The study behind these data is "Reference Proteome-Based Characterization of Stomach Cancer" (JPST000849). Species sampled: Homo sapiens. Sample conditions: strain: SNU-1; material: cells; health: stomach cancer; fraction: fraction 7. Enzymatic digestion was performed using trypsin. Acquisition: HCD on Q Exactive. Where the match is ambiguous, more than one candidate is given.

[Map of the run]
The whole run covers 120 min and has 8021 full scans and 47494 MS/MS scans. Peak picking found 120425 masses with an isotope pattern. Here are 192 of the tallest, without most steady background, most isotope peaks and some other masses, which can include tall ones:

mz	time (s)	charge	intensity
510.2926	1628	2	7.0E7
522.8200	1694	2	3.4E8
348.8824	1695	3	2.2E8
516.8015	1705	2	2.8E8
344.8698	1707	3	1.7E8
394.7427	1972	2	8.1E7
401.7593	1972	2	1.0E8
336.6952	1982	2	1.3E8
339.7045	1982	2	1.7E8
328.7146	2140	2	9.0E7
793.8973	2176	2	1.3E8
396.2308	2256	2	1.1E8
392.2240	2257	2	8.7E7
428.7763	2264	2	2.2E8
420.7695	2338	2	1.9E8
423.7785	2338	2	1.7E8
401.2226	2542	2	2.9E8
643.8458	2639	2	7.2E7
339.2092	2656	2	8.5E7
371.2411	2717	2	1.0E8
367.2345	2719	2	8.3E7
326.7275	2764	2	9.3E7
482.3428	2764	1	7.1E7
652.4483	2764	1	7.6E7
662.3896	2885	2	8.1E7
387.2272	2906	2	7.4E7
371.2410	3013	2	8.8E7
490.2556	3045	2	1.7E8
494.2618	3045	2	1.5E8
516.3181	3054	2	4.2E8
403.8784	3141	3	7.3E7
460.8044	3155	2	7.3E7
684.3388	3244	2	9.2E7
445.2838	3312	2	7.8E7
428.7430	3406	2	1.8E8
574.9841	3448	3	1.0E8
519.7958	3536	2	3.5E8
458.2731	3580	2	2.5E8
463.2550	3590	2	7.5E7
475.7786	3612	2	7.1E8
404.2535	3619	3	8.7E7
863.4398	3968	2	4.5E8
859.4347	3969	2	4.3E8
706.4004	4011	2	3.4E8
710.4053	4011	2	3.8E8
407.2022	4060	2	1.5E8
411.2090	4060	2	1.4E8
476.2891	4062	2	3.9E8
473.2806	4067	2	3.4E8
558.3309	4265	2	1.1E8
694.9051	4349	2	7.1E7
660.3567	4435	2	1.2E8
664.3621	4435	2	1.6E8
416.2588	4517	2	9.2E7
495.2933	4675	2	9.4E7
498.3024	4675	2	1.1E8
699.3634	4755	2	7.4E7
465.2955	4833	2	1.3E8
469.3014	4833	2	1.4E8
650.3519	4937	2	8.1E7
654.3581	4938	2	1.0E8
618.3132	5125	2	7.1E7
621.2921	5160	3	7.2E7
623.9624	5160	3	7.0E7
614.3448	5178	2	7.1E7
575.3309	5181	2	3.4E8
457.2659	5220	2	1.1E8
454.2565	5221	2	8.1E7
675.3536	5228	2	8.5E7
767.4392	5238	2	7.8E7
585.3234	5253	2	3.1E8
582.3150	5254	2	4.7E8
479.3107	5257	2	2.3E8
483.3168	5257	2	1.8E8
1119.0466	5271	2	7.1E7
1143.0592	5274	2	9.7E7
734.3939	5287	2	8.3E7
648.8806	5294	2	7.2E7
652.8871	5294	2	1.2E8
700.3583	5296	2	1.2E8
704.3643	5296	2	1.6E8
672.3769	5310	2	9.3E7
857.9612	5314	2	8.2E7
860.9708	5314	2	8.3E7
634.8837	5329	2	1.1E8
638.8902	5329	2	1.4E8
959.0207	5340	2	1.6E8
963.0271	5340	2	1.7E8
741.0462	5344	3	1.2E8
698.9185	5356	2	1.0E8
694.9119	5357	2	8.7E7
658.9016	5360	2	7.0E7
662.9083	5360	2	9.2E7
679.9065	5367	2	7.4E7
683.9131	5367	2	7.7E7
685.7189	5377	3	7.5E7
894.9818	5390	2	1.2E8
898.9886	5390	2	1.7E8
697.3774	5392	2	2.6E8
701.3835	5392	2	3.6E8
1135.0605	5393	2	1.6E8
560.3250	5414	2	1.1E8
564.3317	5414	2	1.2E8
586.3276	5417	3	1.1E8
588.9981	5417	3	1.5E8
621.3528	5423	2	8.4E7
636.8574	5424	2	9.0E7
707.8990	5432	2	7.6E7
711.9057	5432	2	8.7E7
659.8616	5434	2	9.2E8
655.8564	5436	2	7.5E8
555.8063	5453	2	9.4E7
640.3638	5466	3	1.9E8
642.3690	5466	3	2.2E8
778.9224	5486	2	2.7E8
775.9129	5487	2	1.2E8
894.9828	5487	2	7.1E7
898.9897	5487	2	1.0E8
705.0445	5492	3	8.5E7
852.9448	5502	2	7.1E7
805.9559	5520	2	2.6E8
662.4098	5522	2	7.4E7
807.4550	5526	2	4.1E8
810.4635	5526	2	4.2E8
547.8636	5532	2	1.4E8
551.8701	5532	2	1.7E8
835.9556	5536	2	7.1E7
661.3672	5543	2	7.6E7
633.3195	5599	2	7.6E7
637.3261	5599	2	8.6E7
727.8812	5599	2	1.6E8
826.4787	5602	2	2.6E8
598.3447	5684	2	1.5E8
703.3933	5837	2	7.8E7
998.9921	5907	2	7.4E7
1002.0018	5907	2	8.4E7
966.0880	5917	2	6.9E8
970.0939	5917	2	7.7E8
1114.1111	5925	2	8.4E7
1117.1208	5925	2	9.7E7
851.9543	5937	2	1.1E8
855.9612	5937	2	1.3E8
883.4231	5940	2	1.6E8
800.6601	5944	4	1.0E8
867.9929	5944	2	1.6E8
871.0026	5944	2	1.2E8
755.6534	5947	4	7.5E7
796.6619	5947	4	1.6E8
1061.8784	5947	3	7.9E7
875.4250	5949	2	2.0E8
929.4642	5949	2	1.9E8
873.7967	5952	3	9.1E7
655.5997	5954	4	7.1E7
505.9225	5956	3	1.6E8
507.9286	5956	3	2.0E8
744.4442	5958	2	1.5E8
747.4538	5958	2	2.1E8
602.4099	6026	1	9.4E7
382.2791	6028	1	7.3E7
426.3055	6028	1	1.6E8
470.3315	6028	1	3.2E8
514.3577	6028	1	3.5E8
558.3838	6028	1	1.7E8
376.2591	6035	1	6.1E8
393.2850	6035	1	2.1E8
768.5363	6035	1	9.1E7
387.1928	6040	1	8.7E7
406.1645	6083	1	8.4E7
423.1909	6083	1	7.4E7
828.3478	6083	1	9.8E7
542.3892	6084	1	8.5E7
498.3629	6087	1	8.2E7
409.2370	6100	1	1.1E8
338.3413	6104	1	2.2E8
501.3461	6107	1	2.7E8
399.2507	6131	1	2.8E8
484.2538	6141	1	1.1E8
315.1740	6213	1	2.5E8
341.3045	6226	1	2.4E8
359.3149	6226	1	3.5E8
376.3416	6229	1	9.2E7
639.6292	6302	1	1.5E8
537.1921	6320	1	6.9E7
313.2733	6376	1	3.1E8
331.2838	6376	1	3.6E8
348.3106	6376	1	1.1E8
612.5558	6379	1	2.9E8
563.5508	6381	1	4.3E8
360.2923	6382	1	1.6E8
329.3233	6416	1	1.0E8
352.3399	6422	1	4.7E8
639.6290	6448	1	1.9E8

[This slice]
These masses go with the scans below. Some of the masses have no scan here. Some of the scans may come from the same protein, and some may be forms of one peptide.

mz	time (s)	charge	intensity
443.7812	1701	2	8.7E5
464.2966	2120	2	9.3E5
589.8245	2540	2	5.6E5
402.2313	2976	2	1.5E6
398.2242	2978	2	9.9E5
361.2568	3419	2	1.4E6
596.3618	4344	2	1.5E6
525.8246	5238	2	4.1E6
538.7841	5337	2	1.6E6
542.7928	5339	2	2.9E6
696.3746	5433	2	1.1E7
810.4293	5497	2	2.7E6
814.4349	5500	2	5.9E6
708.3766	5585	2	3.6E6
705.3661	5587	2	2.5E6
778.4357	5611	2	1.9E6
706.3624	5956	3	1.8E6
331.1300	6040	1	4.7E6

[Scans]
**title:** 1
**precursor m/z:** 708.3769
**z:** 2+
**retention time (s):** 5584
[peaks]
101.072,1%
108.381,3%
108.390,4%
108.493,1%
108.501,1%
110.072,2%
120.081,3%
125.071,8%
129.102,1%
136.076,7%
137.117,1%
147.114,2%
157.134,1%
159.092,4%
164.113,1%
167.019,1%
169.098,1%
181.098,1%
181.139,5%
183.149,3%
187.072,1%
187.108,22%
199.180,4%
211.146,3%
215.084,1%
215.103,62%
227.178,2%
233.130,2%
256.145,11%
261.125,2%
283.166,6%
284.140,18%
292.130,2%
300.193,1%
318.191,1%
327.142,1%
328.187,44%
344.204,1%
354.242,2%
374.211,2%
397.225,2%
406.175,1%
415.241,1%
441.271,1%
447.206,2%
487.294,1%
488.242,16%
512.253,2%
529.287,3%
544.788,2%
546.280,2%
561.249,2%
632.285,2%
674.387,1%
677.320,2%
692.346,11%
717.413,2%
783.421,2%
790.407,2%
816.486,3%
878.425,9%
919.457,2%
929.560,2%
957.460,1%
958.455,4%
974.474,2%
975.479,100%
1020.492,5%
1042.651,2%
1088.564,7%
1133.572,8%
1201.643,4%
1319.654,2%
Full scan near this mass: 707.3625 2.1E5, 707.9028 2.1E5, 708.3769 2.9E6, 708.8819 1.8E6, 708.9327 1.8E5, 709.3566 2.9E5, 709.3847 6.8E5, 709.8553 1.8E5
Top candidate: DVLLPWYNAYR[Label:13C(6)] (0.99)
Assigned peaks: 136.076 is imm(Y), 159.092 is imm(W), 164.113 is y1-NH3, 181.139 is y1, 183.149 is internal LP-CO, 187.108 is a2, 199.180 is internal LL-CO, 211.146 is internal LP, 215.103 is b2, 227.178 is internal LL, 256.145 is internal PW-CO, 284.140 is internal PW, 300.193 is a3, 328.187 is b3, 344.204 is y2, 397.225 is internal LPW, 415.241 is y3, 441.271 is b4, 447.206 is internal PWY, 488.242 is y7 2+, 512.253 is y4-NH3, 529.287 is y4, 544.788 is y8 2+, 561.249 is internal PWYN, 632.285 is internal PWYNA, 692.346 is y5, 878.425 is y6, 958.455 is y7-NH3, 975.479 is y7, 1088.564 is y8, 1201.643 is y9

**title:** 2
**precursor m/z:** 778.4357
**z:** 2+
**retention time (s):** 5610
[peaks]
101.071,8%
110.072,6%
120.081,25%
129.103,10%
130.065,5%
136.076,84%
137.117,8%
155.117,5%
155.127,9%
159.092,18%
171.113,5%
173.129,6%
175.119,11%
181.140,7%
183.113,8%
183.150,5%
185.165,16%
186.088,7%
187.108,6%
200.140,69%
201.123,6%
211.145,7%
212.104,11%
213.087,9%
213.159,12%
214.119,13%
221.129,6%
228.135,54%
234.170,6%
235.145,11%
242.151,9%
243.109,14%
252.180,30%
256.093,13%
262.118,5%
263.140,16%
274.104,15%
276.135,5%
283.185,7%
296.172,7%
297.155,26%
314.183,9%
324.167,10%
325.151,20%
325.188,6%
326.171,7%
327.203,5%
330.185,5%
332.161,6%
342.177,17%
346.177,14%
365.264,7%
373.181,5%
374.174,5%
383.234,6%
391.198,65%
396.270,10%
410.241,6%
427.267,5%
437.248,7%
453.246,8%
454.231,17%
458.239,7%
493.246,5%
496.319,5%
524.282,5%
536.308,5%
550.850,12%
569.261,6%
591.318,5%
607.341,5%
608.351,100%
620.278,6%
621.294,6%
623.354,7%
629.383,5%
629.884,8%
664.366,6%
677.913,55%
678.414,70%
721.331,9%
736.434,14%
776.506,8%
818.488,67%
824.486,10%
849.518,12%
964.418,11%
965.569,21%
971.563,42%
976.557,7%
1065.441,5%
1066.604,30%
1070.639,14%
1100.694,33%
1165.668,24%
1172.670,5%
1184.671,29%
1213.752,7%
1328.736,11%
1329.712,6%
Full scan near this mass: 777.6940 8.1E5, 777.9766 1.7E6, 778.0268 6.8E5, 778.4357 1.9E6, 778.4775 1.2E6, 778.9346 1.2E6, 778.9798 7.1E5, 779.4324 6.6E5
Top candidate: NLYVTFPIPDLQK[Label:13C(6)15N(2)] (0.99)
Assigned peaks: 101.071 is imm(Q), 120.081 is imm(F), 136.076 is imm(Y), 137.117 is y1-H2O, 155.127 is y1, 200.140 is a2, 228.135 is b2, 283.185 is y2, 326.171 is internal IPD, 346.177 is internal TFP, 374.174 is b3-NH3, 391.198 is b3, 396.270 is y3, 454.231 is internal PDLQ, 536.308 is internal PIPDL, 591.318 is b5, 608.351 is y5, 664.366 is internal PIPDLQ, 818.488 is y7, 1066.604 is y9, 1165.668 is y10, 1328.736 is y11

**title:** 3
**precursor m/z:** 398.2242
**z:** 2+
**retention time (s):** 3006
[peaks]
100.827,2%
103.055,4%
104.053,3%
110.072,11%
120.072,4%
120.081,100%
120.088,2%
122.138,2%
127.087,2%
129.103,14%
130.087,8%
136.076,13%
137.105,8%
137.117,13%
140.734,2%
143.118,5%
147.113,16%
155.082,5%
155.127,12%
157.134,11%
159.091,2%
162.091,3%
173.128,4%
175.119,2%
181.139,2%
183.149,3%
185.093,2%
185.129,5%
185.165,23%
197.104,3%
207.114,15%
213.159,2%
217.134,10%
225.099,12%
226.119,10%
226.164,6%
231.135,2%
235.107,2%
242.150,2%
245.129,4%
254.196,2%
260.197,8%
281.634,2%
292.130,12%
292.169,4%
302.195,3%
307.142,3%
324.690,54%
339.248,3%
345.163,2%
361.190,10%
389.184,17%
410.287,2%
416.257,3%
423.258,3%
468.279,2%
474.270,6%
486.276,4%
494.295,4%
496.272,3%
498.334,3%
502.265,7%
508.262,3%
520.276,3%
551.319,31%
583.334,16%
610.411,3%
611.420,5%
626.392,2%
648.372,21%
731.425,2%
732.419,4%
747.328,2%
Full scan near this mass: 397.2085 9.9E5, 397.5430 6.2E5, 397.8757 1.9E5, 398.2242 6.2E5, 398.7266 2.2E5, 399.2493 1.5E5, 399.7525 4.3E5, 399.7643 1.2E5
Top candidate: FPGAYLK (0.99)
Assigned peaks: 120.081 is imm(F), 127.087 is internal PG-CO, 129.103 is y1-H2O, 130.087 is y1-NH3, 136.076 is imm(Y), 147.113 is y1, 155.082 is internal PG, 207.114 is internal AY-CO, 217.134 is a2, 226.119 is internal PGA, 235.107 is internal AY, 245.129 is b2, 260.197 is y2, 292.130 is internal GAY, 324.690 is y6 2+, 389.184 is internal PGAY, 423.258 is y3, 494.295 is y4, 502.265 is internal PGAYL, 551.319 is y5, 648.372 is y6

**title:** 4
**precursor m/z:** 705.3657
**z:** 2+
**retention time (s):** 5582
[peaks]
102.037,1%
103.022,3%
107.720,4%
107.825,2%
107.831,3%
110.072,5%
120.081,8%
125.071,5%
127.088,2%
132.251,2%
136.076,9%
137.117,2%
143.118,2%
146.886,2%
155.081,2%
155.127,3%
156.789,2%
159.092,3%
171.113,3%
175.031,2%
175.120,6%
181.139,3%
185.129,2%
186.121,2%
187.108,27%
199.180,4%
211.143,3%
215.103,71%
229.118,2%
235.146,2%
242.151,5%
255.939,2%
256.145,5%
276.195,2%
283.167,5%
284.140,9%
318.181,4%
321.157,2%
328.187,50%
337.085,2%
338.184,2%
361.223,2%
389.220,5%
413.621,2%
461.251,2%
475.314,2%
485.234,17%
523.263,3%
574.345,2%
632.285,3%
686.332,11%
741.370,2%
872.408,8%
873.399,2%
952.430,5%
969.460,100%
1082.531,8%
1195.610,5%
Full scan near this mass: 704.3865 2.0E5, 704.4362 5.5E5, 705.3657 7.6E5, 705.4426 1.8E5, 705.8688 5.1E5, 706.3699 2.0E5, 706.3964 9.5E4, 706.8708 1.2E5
Relative to scan 1, the neutral mass is about 6.02 Da lighter. The peaks in common include scan 1's b2 and b3. Shifted by that mass: scan 1's y1 to 175.120, y2 to 338.184, y4 to 523.263, y5 to 686.332, y6 to 872.408.
Top candidate: DVLLPWYNAYR (0.99)
Assigned peaks: 136.076 is imm(Y), 159.092 is imm(W), 175.120 is y1, 187.108 is a2, 211.143 is internal LP, 215.103 is b2, 256.145 is internal PW-CO, 284.140 is internal PW, 321.157 is y2-NH3, 328.187 is b3, 338.184 is y2, 485.234 is y7 2+, 523.263 is y4, 632.285 is internal PWYNA, 686.332 is y5, 872.408 is y6, 952.430 is y7-NH3, 969.460 is y7

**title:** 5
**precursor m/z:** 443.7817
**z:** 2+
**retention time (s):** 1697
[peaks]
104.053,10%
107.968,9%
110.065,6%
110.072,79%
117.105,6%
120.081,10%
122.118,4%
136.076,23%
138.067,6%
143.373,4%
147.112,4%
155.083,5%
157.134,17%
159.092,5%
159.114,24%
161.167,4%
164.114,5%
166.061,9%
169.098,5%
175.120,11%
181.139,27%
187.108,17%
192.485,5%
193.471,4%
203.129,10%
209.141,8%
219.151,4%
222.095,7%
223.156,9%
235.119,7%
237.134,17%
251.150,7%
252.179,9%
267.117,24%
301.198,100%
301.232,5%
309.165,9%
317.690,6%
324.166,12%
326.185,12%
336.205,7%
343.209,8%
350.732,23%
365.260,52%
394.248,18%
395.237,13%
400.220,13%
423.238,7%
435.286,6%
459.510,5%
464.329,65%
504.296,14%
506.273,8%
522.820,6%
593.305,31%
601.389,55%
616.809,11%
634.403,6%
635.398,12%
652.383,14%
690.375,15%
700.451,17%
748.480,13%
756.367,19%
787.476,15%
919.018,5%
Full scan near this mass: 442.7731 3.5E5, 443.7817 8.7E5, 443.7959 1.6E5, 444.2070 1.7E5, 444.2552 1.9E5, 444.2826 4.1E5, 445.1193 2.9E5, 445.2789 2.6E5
Top candidate: VSVHVLAR[Label:13C(6)] (0.99)
Assigned peaks: 110.072 is imm(H), 159.114 is a2, 164.114 is y1-NH3, 169.098 is b2-H2O, 181.139 is y1, 187.108 is b2, 209.141 is internal VH-CO, 237.134 is internal VH, 252.179 is y2, 301.198 is y5 2+, 324.166 is internal SVH, 336.205 is internal VHV, 350.732 is y6 2+, 365.260 is y3, 394.248 is y7 2+, 423.238 is b4, 464.329 is y4, 504.296 is b5-H2O, 601.389 is y5, 700.451 is y6

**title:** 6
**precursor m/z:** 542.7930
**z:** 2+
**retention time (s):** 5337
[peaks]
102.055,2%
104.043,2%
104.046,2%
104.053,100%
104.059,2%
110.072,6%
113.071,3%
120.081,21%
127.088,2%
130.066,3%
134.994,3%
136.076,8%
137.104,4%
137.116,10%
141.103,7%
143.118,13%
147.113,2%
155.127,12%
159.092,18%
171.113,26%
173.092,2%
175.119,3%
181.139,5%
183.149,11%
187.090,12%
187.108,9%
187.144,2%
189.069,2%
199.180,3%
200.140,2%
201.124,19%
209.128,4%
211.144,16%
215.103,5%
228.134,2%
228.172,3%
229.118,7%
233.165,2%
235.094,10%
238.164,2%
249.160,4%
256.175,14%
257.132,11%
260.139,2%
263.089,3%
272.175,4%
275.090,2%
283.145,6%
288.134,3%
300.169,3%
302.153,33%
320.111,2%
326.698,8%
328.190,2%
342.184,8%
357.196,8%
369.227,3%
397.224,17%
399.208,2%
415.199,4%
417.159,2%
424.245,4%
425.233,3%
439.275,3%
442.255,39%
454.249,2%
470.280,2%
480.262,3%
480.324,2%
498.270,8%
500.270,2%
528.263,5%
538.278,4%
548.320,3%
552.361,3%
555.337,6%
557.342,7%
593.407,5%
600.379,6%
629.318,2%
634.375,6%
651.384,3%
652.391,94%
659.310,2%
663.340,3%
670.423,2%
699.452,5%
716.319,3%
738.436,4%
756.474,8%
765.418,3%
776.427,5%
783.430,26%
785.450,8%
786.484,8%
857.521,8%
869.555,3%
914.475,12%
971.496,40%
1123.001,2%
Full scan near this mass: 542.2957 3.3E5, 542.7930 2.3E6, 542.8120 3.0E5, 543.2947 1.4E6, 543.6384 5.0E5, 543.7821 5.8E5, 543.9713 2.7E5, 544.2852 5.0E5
Top candidate: LGMMPLWTK[Label:13C(6)15N(2)] (0.99)
Assigned peaks: 104.053 is imm(M), 137.116 is y1-H2O, 143.118 is a2, 155.127 is y1, 159.092 is imm(W), 171.113 is b2, 183.149 is internal PL-CO, 189.069 is internal GM, 211.144 is internal PL, 235.094 is internal MM-CO, 238.164 is y2-H2O, 256.175 is y2, 260.139 is internal WT-CO, 263.089 is internal MM, 272.175 is internal LW-CO, 288.134 is internal WT, 300.169 is internal LW, 302.153 is b3, 320.111 is internal GMM, 326.698 is y5 2+, 342.184 is internal MPL, 397.224 is internal PLW, 424.245 is y3-H2O, 425.233 is y3-NH3, 442.255 is y3, 498.270 is internal PLWT, 528.263 is internal MPLW, 555.337 is y4, 634.375 is y5-H2O, 652.391 is y5, 765.418 is y6-H2O, 783.430 is y6, 914.475 is y7, 971.496 is y8

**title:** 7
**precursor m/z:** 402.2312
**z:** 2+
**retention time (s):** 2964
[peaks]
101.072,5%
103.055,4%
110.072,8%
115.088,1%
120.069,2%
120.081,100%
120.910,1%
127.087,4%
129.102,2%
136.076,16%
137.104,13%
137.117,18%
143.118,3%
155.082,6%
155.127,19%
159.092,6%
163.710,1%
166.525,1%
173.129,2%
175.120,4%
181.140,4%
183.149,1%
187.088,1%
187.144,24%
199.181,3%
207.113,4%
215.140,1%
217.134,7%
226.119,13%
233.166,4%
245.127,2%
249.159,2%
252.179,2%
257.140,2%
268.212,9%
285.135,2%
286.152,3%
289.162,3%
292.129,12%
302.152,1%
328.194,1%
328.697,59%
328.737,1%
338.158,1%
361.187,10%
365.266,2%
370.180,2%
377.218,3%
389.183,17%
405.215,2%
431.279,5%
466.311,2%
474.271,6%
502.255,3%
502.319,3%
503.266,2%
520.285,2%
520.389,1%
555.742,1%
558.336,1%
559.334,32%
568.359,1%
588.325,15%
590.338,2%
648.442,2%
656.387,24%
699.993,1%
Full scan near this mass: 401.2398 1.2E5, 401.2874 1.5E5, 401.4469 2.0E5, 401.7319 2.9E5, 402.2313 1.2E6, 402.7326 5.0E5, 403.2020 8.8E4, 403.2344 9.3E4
Relative to scan 3, the neutral mass is about 8.01 Da heavier. The peaks in common include scan 3's b2. Shifted by that mass: that scan's y1 to 155.127, y2 to 268.212, y3 to 431.279, y4 to 502.319, y5 to 559.334.
Top candidate: FPGAYLK[Label:13C(6)15N(2)] (0.99)
Assigned peaks: 120.081 is imm(F), 127.087 is internal PG-CO, 136.076 is imm(Y), 137.117 is y1-H2O, 155.082 is internal PG, 155.127 is y1, 217.134 is a2, 226.119 is internal PGA, 245.127 is b2, 268.212 is y2, 292.129 is internal GAY, 302.152 is b3, 328.697 is y6 2+, 389.183 is internal PGAY, 405.215 is internal GAYL, 431.279 is y3, 502.319 is y4, 559.334 is y5, 656.387 is y6

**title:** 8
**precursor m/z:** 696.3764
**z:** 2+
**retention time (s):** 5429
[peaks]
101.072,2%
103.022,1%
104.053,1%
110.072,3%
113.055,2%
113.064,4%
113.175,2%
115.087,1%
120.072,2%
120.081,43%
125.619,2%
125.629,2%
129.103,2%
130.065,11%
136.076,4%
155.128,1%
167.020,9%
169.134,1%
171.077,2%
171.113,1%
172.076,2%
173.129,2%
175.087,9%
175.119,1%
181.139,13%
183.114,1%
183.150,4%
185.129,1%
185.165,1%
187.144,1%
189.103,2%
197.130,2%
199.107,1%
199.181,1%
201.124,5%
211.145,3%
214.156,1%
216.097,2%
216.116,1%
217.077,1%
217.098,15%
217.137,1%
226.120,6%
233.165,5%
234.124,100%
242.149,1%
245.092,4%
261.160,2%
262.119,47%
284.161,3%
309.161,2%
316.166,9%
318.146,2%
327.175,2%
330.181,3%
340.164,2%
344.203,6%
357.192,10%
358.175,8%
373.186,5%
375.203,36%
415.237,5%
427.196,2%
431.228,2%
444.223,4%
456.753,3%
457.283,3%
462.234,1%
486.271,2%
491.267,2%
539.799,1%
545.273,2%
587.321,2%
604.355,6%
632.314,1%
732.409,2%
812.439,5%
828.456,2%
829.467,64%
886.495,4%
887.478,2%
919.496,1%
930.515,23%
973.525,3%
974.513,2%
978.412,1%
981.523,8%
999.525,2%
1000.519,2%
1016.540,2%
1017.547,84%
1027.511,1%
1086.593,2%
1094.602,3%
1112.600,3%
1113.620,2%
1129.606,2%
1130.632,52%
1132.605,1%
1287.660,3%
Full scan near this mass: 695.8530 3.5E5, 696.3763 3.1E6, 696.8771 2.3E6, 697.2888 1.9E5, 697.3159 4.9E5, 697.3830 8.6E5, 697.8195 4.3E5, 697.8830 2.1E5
Top candidate: NFLSTPQFLYR[Label:13C(6)] (0.99)
Assigned peaks: 101.072 is imm(Q), 120.081 is imm(F), 136.076 is imm(Y), 171.113 is internal TP-CO, 173.129 is internal LS-CO, 181.139 is y1, 183.114 is internal LS-H2O, 199.107 is internal TP, 201.124 is internal LS, 226.120 is internal PQ, 233.165 is internal FL-CO, 234.124 is a2, 245.092 is b2-NH3, 261.160 is internal FL, 262.119 is b2, 327.175 is y2-NH3, 344.203 is y2, 357.192 is b3-H2O, 358.175 is b3-NH3, 373.186 is internal PQF, 375.203 is b3, 415.237 is y6 2+, 444.223 is b4-H2O, 456.753 is y7-H2O 2+, 457.283 is y3, 462.234 is b4, 486.271 is internal PQFL, 545.273 is b5-H2O, 604.355 is y4, 732.409 is y5, 812.439 is y6-NH3, 829.467 is y6, 930.515 is y7, 1000.519 is y8-NH3, 1017.547 is y8, 1130.632 is y9

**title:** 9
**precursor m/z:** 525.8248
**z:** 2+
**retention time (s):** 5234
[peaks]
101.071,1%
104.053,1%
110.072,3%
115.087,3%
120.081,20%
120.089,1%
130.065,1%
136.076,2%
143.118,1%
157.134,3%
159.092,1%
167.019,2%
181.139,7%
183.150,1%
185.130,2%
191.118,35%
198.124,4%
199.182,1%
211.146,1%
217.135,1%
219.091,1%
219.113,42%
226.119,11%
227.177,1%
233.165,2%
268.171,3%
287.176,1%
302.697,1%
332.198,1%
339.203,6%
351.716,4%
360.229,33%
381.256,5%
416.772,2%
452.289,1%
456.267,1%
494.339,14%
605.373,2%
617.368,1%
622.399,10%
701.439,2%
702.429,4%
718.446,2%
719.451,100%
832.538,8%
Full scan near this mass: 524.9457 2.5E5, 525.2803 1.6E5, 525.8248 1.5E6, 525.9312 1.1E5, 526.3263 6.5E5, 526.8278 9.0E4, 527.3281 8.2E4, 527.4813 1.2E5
Top candidate: AFIPQLLSR[Label:13C(6)] (0.99)
Assigned peaks: 101.071 is imm(Q), 120.081 is imm(F), 181.139 is y1, 183.150 is internal IP-CO, 191.118 is a2, 198.124 is internal PQ-CO, 199.182 is internal LL-CO, 211.146 is internal IP, 219.113 is b2, 226.119 is internal PQ, 227.177 is internal LL, 268.171 is y2, 302.697 is y5-H2O 2+, 332.198 is b3, 339.203 is internal IPQ, 351.716 is y6-NH3 2+, 360.229 is y6 2+, 381.256 is y3, 416.772 is y7 2+, 452.289 is internal IPQL, 494.339 is y4, 605.373 is y5-NH3, 622.399 is y5, 701.439 is y6-H2O, 702.429 is y6-NH3, 719.451 is y6, 832.538 is y7

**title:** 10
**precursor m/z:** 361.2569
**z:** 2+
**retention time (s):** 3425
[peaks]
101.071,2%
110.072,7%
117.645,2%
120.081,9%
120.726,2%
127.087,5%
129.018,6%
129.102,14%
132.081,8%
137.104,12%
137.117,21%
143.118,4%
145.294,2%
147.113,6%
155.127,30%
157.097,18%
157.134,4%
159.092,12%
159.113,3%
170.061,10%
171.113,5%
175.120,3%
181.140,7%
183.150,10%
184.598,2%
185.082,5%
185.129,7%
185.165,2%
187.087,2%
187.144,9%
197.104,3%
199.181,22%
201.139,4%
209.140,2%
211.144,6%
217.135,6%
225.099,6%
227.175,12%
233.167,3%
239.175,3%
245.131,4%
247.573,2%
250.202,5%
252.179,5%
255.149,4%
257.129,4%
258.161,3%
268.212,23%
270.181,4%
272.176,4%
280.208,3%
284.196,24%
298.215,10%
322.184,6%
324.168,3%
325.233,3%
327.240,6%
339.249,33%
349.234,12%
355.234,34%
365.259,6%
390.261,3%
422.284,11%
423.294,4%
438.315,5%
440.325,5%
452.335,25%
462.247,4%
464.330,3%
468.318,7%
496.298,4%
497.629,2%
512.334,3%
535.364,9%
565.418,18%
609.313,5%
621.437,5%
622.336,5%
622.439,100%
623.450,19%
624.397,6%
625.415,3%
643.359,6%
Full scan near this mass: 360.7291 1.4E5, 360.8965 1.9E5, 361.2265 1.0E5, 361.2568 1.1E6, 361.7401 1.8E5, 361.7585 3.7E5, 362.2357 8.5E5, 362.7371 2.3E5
Top candidate: VGLIALK[Label:13C(6)15N(2)] (0.99)
Assigned peaks: 129.102 is a2, 137.117 is y1-H2O, 155.127 is y1, 157.097 is b2, 250.202 is y2-H2O, 268.212 is y2, 270.181 is b3, 284.196 is internal GLI, 298.215 is internal LIA, 339.249 is y3, 355.234 is internal GLIA, 365.259 is b4-H2O, 452.335 is y4, 565.418 is y5, 622.439 is y6

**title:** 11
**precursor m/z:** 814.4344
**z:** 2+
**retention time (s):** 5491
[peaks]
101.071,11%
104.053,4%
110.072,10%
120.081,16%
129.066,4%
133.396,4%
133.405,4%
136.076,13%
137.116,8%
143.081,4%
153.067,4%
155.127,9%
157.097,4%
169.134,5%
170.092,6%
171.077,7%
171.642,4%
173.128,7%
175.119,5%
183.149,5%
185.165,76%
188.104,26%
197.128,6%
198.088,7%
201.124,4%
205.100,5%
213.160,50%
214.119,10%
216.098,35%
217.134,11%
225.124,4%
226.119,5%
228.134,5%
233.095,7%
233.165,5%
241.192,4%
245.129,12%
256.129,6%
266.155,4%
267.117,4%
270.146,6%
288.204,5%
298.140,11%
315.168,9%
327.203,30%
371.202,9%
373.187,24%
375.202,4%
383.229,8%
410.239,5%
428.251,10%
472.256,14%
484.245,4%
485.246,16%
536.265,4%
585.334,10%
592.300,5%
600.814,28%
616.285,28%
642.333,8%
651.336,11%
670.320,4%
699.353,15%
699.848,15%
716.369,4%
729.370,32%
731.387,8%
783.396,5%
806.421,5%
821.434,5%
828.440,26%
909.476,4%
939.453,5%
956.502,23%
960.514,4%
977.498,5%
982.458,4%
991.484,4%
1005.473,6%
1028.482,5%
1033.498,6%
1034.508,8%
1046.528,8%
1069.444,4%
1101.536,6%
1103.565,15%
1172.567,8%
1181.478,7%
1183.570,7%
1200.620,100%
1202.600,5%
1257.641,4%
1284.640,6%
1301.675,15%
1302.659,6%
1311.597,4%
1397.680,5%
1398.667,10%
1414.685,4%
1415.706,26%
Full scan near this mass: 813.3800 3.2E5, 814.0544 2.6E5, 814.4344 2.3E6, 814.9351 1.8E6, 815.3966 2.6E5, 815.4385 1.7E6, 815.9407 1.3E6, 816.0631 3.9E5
Top candidate: IVNTPFQVLMNSEK[Label:13C(6)15N(2)] (0.99)
Assigned peaks: 101.071 is imm(Q), 104.053 is imm(M), 120.081 is imm(F), 137.116 is y1-H2O, 155.127 is y1, 185.165 is a2, 188.104 is internal NT-CO, 198.088 is internal NT-H2O, 213.160 is b2, 214.119 is internal VN, 216.098 is internal NT, 217.134 is internal PF-CO, 228.134 is internal QV, 245.129 is internal PF, 315.168 is internal VNT, 327.203 is b3, 371.202 is y3, 373.187 is internal PFQ, 375.202 is internal FQV, 410.239 is b4-H2O, 428.251 is b4, 472.256 is internal PFQV, 485.246 is y4, 592.300 is y10-NH3 2+, 600.814 is y10 2+, 616.285 is y5, 642.333 is y11-H2O 2+, 651.336 is y11 2+, 699.353 is y12-H2O 2+, 699.848 is y12-NH3 2+, 729.370 is y6, 828.440 is y7, 956.502 is y8, 1103.565 is y9, 1200.620 is y10, 1284.640 is y11-NH3, 1301.675 is y11, 1415.706 is y12

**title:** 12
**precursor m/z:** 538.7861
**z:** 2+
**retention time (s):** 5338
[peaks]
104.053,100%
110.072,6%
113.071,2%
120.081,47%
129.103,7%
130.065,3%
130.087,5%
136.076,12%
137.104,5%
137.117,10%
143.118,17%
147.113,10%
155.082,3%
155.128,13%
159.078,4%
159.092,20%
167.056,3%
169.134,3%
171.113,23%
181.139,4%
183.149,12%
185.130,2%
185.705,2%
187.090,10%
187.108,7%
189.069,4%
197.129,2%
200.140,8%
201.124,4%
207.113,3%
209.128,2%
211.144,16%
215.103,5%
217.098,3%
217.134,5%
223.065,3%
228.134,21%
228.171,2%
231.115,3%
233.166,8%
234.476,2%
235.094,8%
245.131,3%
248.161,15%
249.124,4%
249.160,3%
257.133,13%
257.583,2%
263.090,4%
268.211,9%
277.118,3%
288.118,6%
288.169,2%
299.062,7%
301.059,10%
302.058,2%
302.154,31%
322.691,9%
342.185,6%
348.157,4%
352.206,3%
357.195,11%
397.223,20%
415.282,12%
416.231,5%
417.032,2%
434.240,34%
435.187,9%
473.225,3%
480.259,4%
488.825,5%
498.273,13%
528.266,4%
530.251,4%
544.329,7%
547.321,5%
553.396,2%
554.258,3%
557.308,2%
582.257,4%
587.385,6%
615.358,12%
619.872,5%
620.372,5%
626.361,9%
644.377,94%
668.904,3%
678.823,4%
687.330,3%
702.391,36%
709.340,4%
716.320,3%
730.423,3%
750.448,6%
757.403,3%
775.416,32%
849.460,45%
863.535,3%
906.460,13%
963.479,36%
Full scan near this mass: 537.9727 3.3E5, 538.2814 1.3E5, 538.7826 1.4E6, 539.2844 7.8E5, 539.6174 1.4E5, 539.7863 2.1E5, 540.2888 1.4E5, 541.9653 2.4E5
Compared with scan 6, the neutral mass is about 8.01 Da lighter. The peaks in common include scan 6's b2 and b3. Shifted by that mass: that scan's y1 to 147.113, y2 to 248.161, y3 to 434.240, y4 to 547.321, y5 to 644.377.
Top candidate: LGMMPLWTK (0.99)
Assigned peaks: 104.053 is imm(M), 129.103 is y1-H2O, 130.087 is y1-NH3, 143.118 is a2, 147.113 is y1, 159.092 is imm(W), 171.113 is b2, 183.149 is internal PL-CO, 189.069 is internal GM, 211.144 is internal PL, 235.094 is internal MM-CO, 248.161 is y2, 263.090 is internal MM, 302.154 is b3, 322.691 is y5 2+, 342.185 is internal MPL, 397.223 is internal PLW, 416.231 is y3-H2O, 434.240 is y3, 473.225 is internal MMPL, 498.273 is internal PLWT, 528.266 is internal MPLW, 530.251 is b5, 547.321 is y4, 626.361 is y5-H2O, 644.377 is y5, 757.403 is y6-H2O, 775.416 is y6, 906.460 is y7, 963.479 is y8

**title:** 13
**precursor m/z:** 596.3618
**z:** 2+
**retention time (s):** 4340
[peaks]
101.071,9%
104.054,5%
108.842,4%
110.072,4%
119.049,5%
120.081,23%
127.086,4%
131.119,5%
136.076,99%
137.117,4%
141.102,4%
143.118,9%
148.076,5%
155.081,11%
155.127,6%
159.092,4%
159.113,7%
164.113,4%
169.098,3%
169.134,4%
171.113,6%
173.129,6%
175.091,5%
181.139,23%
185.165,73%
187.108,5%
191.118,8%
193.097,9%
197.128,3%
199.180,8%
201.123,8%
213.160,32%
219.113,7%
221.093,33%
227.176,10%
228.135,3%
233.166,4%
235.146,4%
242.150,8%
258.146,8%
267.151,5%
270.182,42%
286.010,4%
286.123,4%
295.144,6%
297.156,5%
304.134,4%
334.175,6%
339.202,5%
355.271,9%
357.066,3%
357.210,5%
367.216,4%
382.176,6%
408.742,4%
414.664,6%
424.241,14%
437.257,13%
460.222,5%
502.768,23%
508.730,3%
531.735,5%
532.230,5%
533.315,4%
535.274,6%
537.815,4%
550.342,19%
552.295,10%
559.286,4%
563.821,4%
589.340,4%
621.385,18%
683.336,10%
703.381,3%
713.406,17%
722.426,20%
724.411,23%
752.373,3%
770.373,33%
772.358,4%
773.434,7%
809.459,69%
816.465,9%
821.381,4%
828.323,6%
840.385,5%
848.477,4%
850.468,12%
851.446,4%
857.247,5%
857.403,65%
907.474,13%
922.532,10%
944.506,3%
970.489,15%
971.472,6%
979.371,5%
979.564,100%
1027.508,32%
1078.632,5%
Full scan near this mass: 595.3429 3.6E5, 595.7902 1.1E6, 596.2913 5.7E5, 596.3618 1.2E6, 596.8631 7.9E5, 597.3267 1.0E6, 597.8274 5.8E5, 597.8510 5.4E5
Top candidate: IVGLSTALANAR[Label:13C(6)] (0.99)
Assigned peaks: 164.113 is y1-NH3, 181.139 is y1, 185.165 is a2, 213.160 is b2, 258.146 is internal GLS, 270.182 is b3, 437.257 is y4, 533.315 is y5-NH3, 550.342 is y5, 621.385 is y6, 722.426 is y7, 809.459 is y8, 979.564 is y10, 1078.632 is y11

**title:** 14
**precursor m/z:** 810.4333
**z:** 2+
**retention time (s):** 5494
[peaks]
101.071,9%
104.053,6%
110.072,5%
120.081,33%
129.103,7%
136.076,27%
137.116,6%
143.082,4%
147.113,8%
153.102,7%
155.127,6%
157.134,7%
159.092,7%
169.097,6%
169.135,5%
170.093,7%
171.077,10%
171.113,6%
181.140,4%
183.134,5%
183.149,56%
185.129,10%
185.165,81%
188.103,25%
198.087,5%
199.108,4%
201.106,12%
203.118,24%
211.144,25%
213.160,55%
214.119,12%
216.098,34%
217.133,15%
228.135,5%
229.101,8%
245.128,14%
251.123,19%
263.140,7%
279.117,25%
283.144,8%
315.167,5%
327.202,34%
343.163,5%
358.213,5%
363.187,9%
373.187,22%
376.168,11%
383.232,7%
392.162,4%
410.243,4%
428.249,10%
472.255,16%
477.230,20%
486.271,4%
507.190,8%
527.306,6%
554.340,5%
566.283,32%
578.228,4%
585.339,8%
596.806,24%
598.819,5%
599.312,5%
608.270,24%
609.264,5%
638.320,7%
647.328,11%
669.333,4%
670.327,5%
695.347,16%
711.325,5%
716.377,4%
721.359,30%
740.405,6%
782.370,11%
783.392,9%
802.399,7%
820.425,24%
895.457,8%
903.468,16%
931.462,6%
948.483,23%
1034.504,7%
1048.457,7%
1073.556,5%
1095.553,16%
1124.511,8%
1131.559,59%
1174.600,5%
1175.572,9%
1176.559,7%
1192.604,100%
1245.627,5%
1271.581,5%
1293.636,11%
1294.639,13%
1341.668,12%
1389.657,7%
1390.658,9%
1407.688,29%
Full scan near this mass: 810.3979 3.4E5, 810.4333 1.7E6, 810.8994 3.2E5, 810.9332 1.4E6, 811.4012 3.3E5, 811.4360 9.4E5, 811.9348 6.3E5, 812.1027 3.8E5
Compared with scan 11, this peptide measures about 8.00 Da lighter. Recurring here: scan 11's b2, b3 and b4. Moved by the same mass: scan 11's y5 to 608.270, y6 to 721.359, y7 to 820.425, y8 to 948.483, y9 to 1095.553.
Top candidate: IVNTPFQVLMNSEK (0.90)
Assigned peaks: 101.071 is imm(Q), 104.053 is imm(M), 120.081 is imm(F), 129.103 is y1-H2O, 147.113 is y1, 171.113 is internal TP-CO, 185.165 is a2, 188.103 is internal NT-CO, 198.087 is internal NT-H2O, 199.108 is internal TP, 213.160 is b2, 214.119 is internal VN, 216.098 is internal NT, 217.133 is internal PF-CO, 228.135 is internal QV, 245.128 is internal PF, 315.167 is internal VNT, 327.202 is b3, 363.187 is y3, 373.187 is internal PFQ, 410.243 is b4-H2O, 428.249 is b4, 472.255 is internal PFQV, 477.230 is y4, 585.339 is internal PFQVL, 596.806 is y10 2+, 608.270 is y5, 638.320 is y11-H2O 2+, 647.328 is y11 2+, 695.347 is y12-H2O 2+, 716.377 is internal PFQVLM, 721.359 is y6, 783.392 is b7-NH3, 820.425 is y7, 931.462 is y8-NH3, 948.483 is y8, 1095.553 is y9, 1174.600 is y10-H2O, 1175.572 is y10-NH3, 1192.604 is y10, 1293.636 is y11, 1294.639 is y11 M+1, 1390.658 is y12-NH3, 1407.688 is y12

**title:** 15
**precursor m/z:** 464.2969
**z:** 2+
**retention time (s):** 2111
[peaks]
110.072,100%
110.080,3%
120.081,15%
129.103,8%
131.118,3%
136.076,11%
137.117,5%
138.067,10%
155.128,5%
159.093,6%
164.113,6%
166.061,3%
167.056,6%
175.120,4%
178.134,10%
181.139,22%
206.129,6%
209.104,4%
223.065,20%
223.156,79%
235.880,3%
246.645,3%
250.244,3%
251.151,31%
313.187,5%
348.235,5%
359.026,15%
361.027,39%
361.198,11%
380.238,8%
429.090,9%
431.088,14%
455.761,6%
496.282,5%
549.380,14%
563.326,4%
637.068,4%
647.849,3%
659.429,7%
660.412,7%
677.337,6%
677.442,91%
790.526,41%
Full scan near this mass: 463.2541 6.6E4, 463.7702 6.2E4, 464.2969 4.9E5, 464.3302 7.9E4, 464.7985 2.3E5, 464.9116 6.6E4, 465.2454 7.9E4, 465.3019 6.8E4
Top candidate: HIQALAIR[Label:13C(6)] (0.99)
Assigned peaks: 110.072 is imm(H), 164.113 is y1-NH3, 181.139 is y1, 223.156 is a2, 251.151 is b2, 313.187 is internal IQA, 348.235 is y3-NH3, 361.198 is b3-H2O, 549.380 is y5, 563.326 is b5, 660.412 is y6-NH3, 677.442 is y6, 790.526 is y7

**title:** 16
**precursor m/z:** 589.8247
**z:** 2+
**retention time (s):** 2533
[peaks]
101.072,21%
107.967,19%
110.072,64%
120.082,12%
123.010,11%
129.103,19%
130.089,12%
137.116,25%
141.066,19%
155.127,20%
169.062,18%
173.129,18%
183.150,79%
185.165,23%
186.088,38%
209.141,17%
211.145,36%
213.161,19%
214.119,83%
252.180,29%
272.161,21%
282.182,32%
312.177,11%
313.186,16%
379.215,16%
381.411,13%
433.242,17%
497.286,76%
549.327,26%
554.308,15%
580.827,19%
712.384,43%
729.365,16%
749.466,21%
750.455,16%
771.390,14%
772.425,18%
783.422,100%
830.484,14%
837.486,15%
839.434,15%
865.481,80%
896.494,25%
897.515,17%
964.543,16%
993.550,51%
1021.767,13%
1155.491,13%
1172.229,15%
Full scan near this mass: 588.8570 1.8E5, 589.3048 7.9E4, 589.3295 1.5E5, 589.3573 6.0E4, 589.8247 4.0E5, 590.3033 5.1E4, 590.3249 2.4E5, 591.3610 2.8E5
Top candidate: ANPLAYGISHK[Label:13C(6)15N(2)] (0.99)
Assigned peaks: 110.072 is imm(H), 137.116 is y1-H2O, 155.127 is y1, 169.062 is b2-NH3, 186.088 is b2, 282.182 is internal PLA, 379.215 is y3, 497.286 is y9 2+, 549.327 is y5, 554.308 is y10 2+, 580.827 is precursor-H2O 2+, 712.384 is y6, 783.422 is y7, 896.494 is y8, 993.550 is y9

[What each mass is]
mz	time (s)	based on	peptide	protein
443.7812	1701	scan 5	VSVHVLAR[Label:13C(6)]	IDE
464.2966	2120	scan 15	HIQALAIR[Label:13C(6)]	IDE
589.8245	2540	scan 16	ANPLAYGISHK[Label:13C(6)15N(2)]	ASCC3
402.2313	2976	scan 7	FPGAYLK[Label:13C(6)15N(2)]	IARS1
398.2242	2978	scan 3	FPGAYLK	IARS1
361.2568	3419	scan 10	VGLIALK[Label:13C(6)15N(2)]	MRPL3
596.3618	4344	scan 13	IVGLSTALANAR[Label:13C(6)]	ASCC3
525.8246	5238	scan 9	AFIPQLLSR[Label:13C(6)]	IDE
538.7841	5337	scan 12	LGMMPLWTK	MRPL3
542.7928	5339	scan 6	LGMMPLWTK[Label:13C(6)15N(2)]	MRPL3
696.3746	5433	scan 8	NFLSTPQFLYR[Label:13C(6)]	DERL1
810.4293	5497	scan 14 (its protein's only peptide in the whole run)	IVNTPFQVLMNSEK	TM9SF4 (rests on one peptide)
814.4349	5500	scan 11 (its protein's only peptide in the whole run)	IVNTPFQVLMNSEK[Label:13C(6)15N(2)]	TM9SF4 (rests on one peptide)
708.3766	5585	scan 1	DVLLPWYNAYR[Label:13C(6)]	IARS1
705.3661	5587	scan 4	DVLLPWYNAYR	IARS1
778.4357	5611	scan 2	NLYVTFPIPDLQK[Label:13C(6)15N(2)]	IDE
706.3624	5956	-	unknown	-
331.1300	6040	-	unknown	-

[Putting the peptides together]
- Scans 1, 3, 4 and 7: 2 peptides of Isoleucine--tRNA ligase, cytoplasmic (IARS1, P41252). These scans cover residues 279-285 and 651-661 of its 1262 residues.
- Scans 2, 5, 9 and 15: 4 peptides of Insulin-degrading enzyme (IDE, P14735). These scans cover residues 312-324, 714-722, 885-892 and 954-961 of its 1019 residues.
- Scans 6, 10 and 12: 2 peptides of Large ribosomal subunit protein uL3m (MRPL3, P09001). These scans cover residues 97-112 of its 348 residues.
- Scans 13 and 16: 2 peptides of Activating signal cointegrator 1 complex subunit 3 (ASCC3, Q8N3C0). These scans cover residues 928-938 and 1486-1497 of its 2202 residues.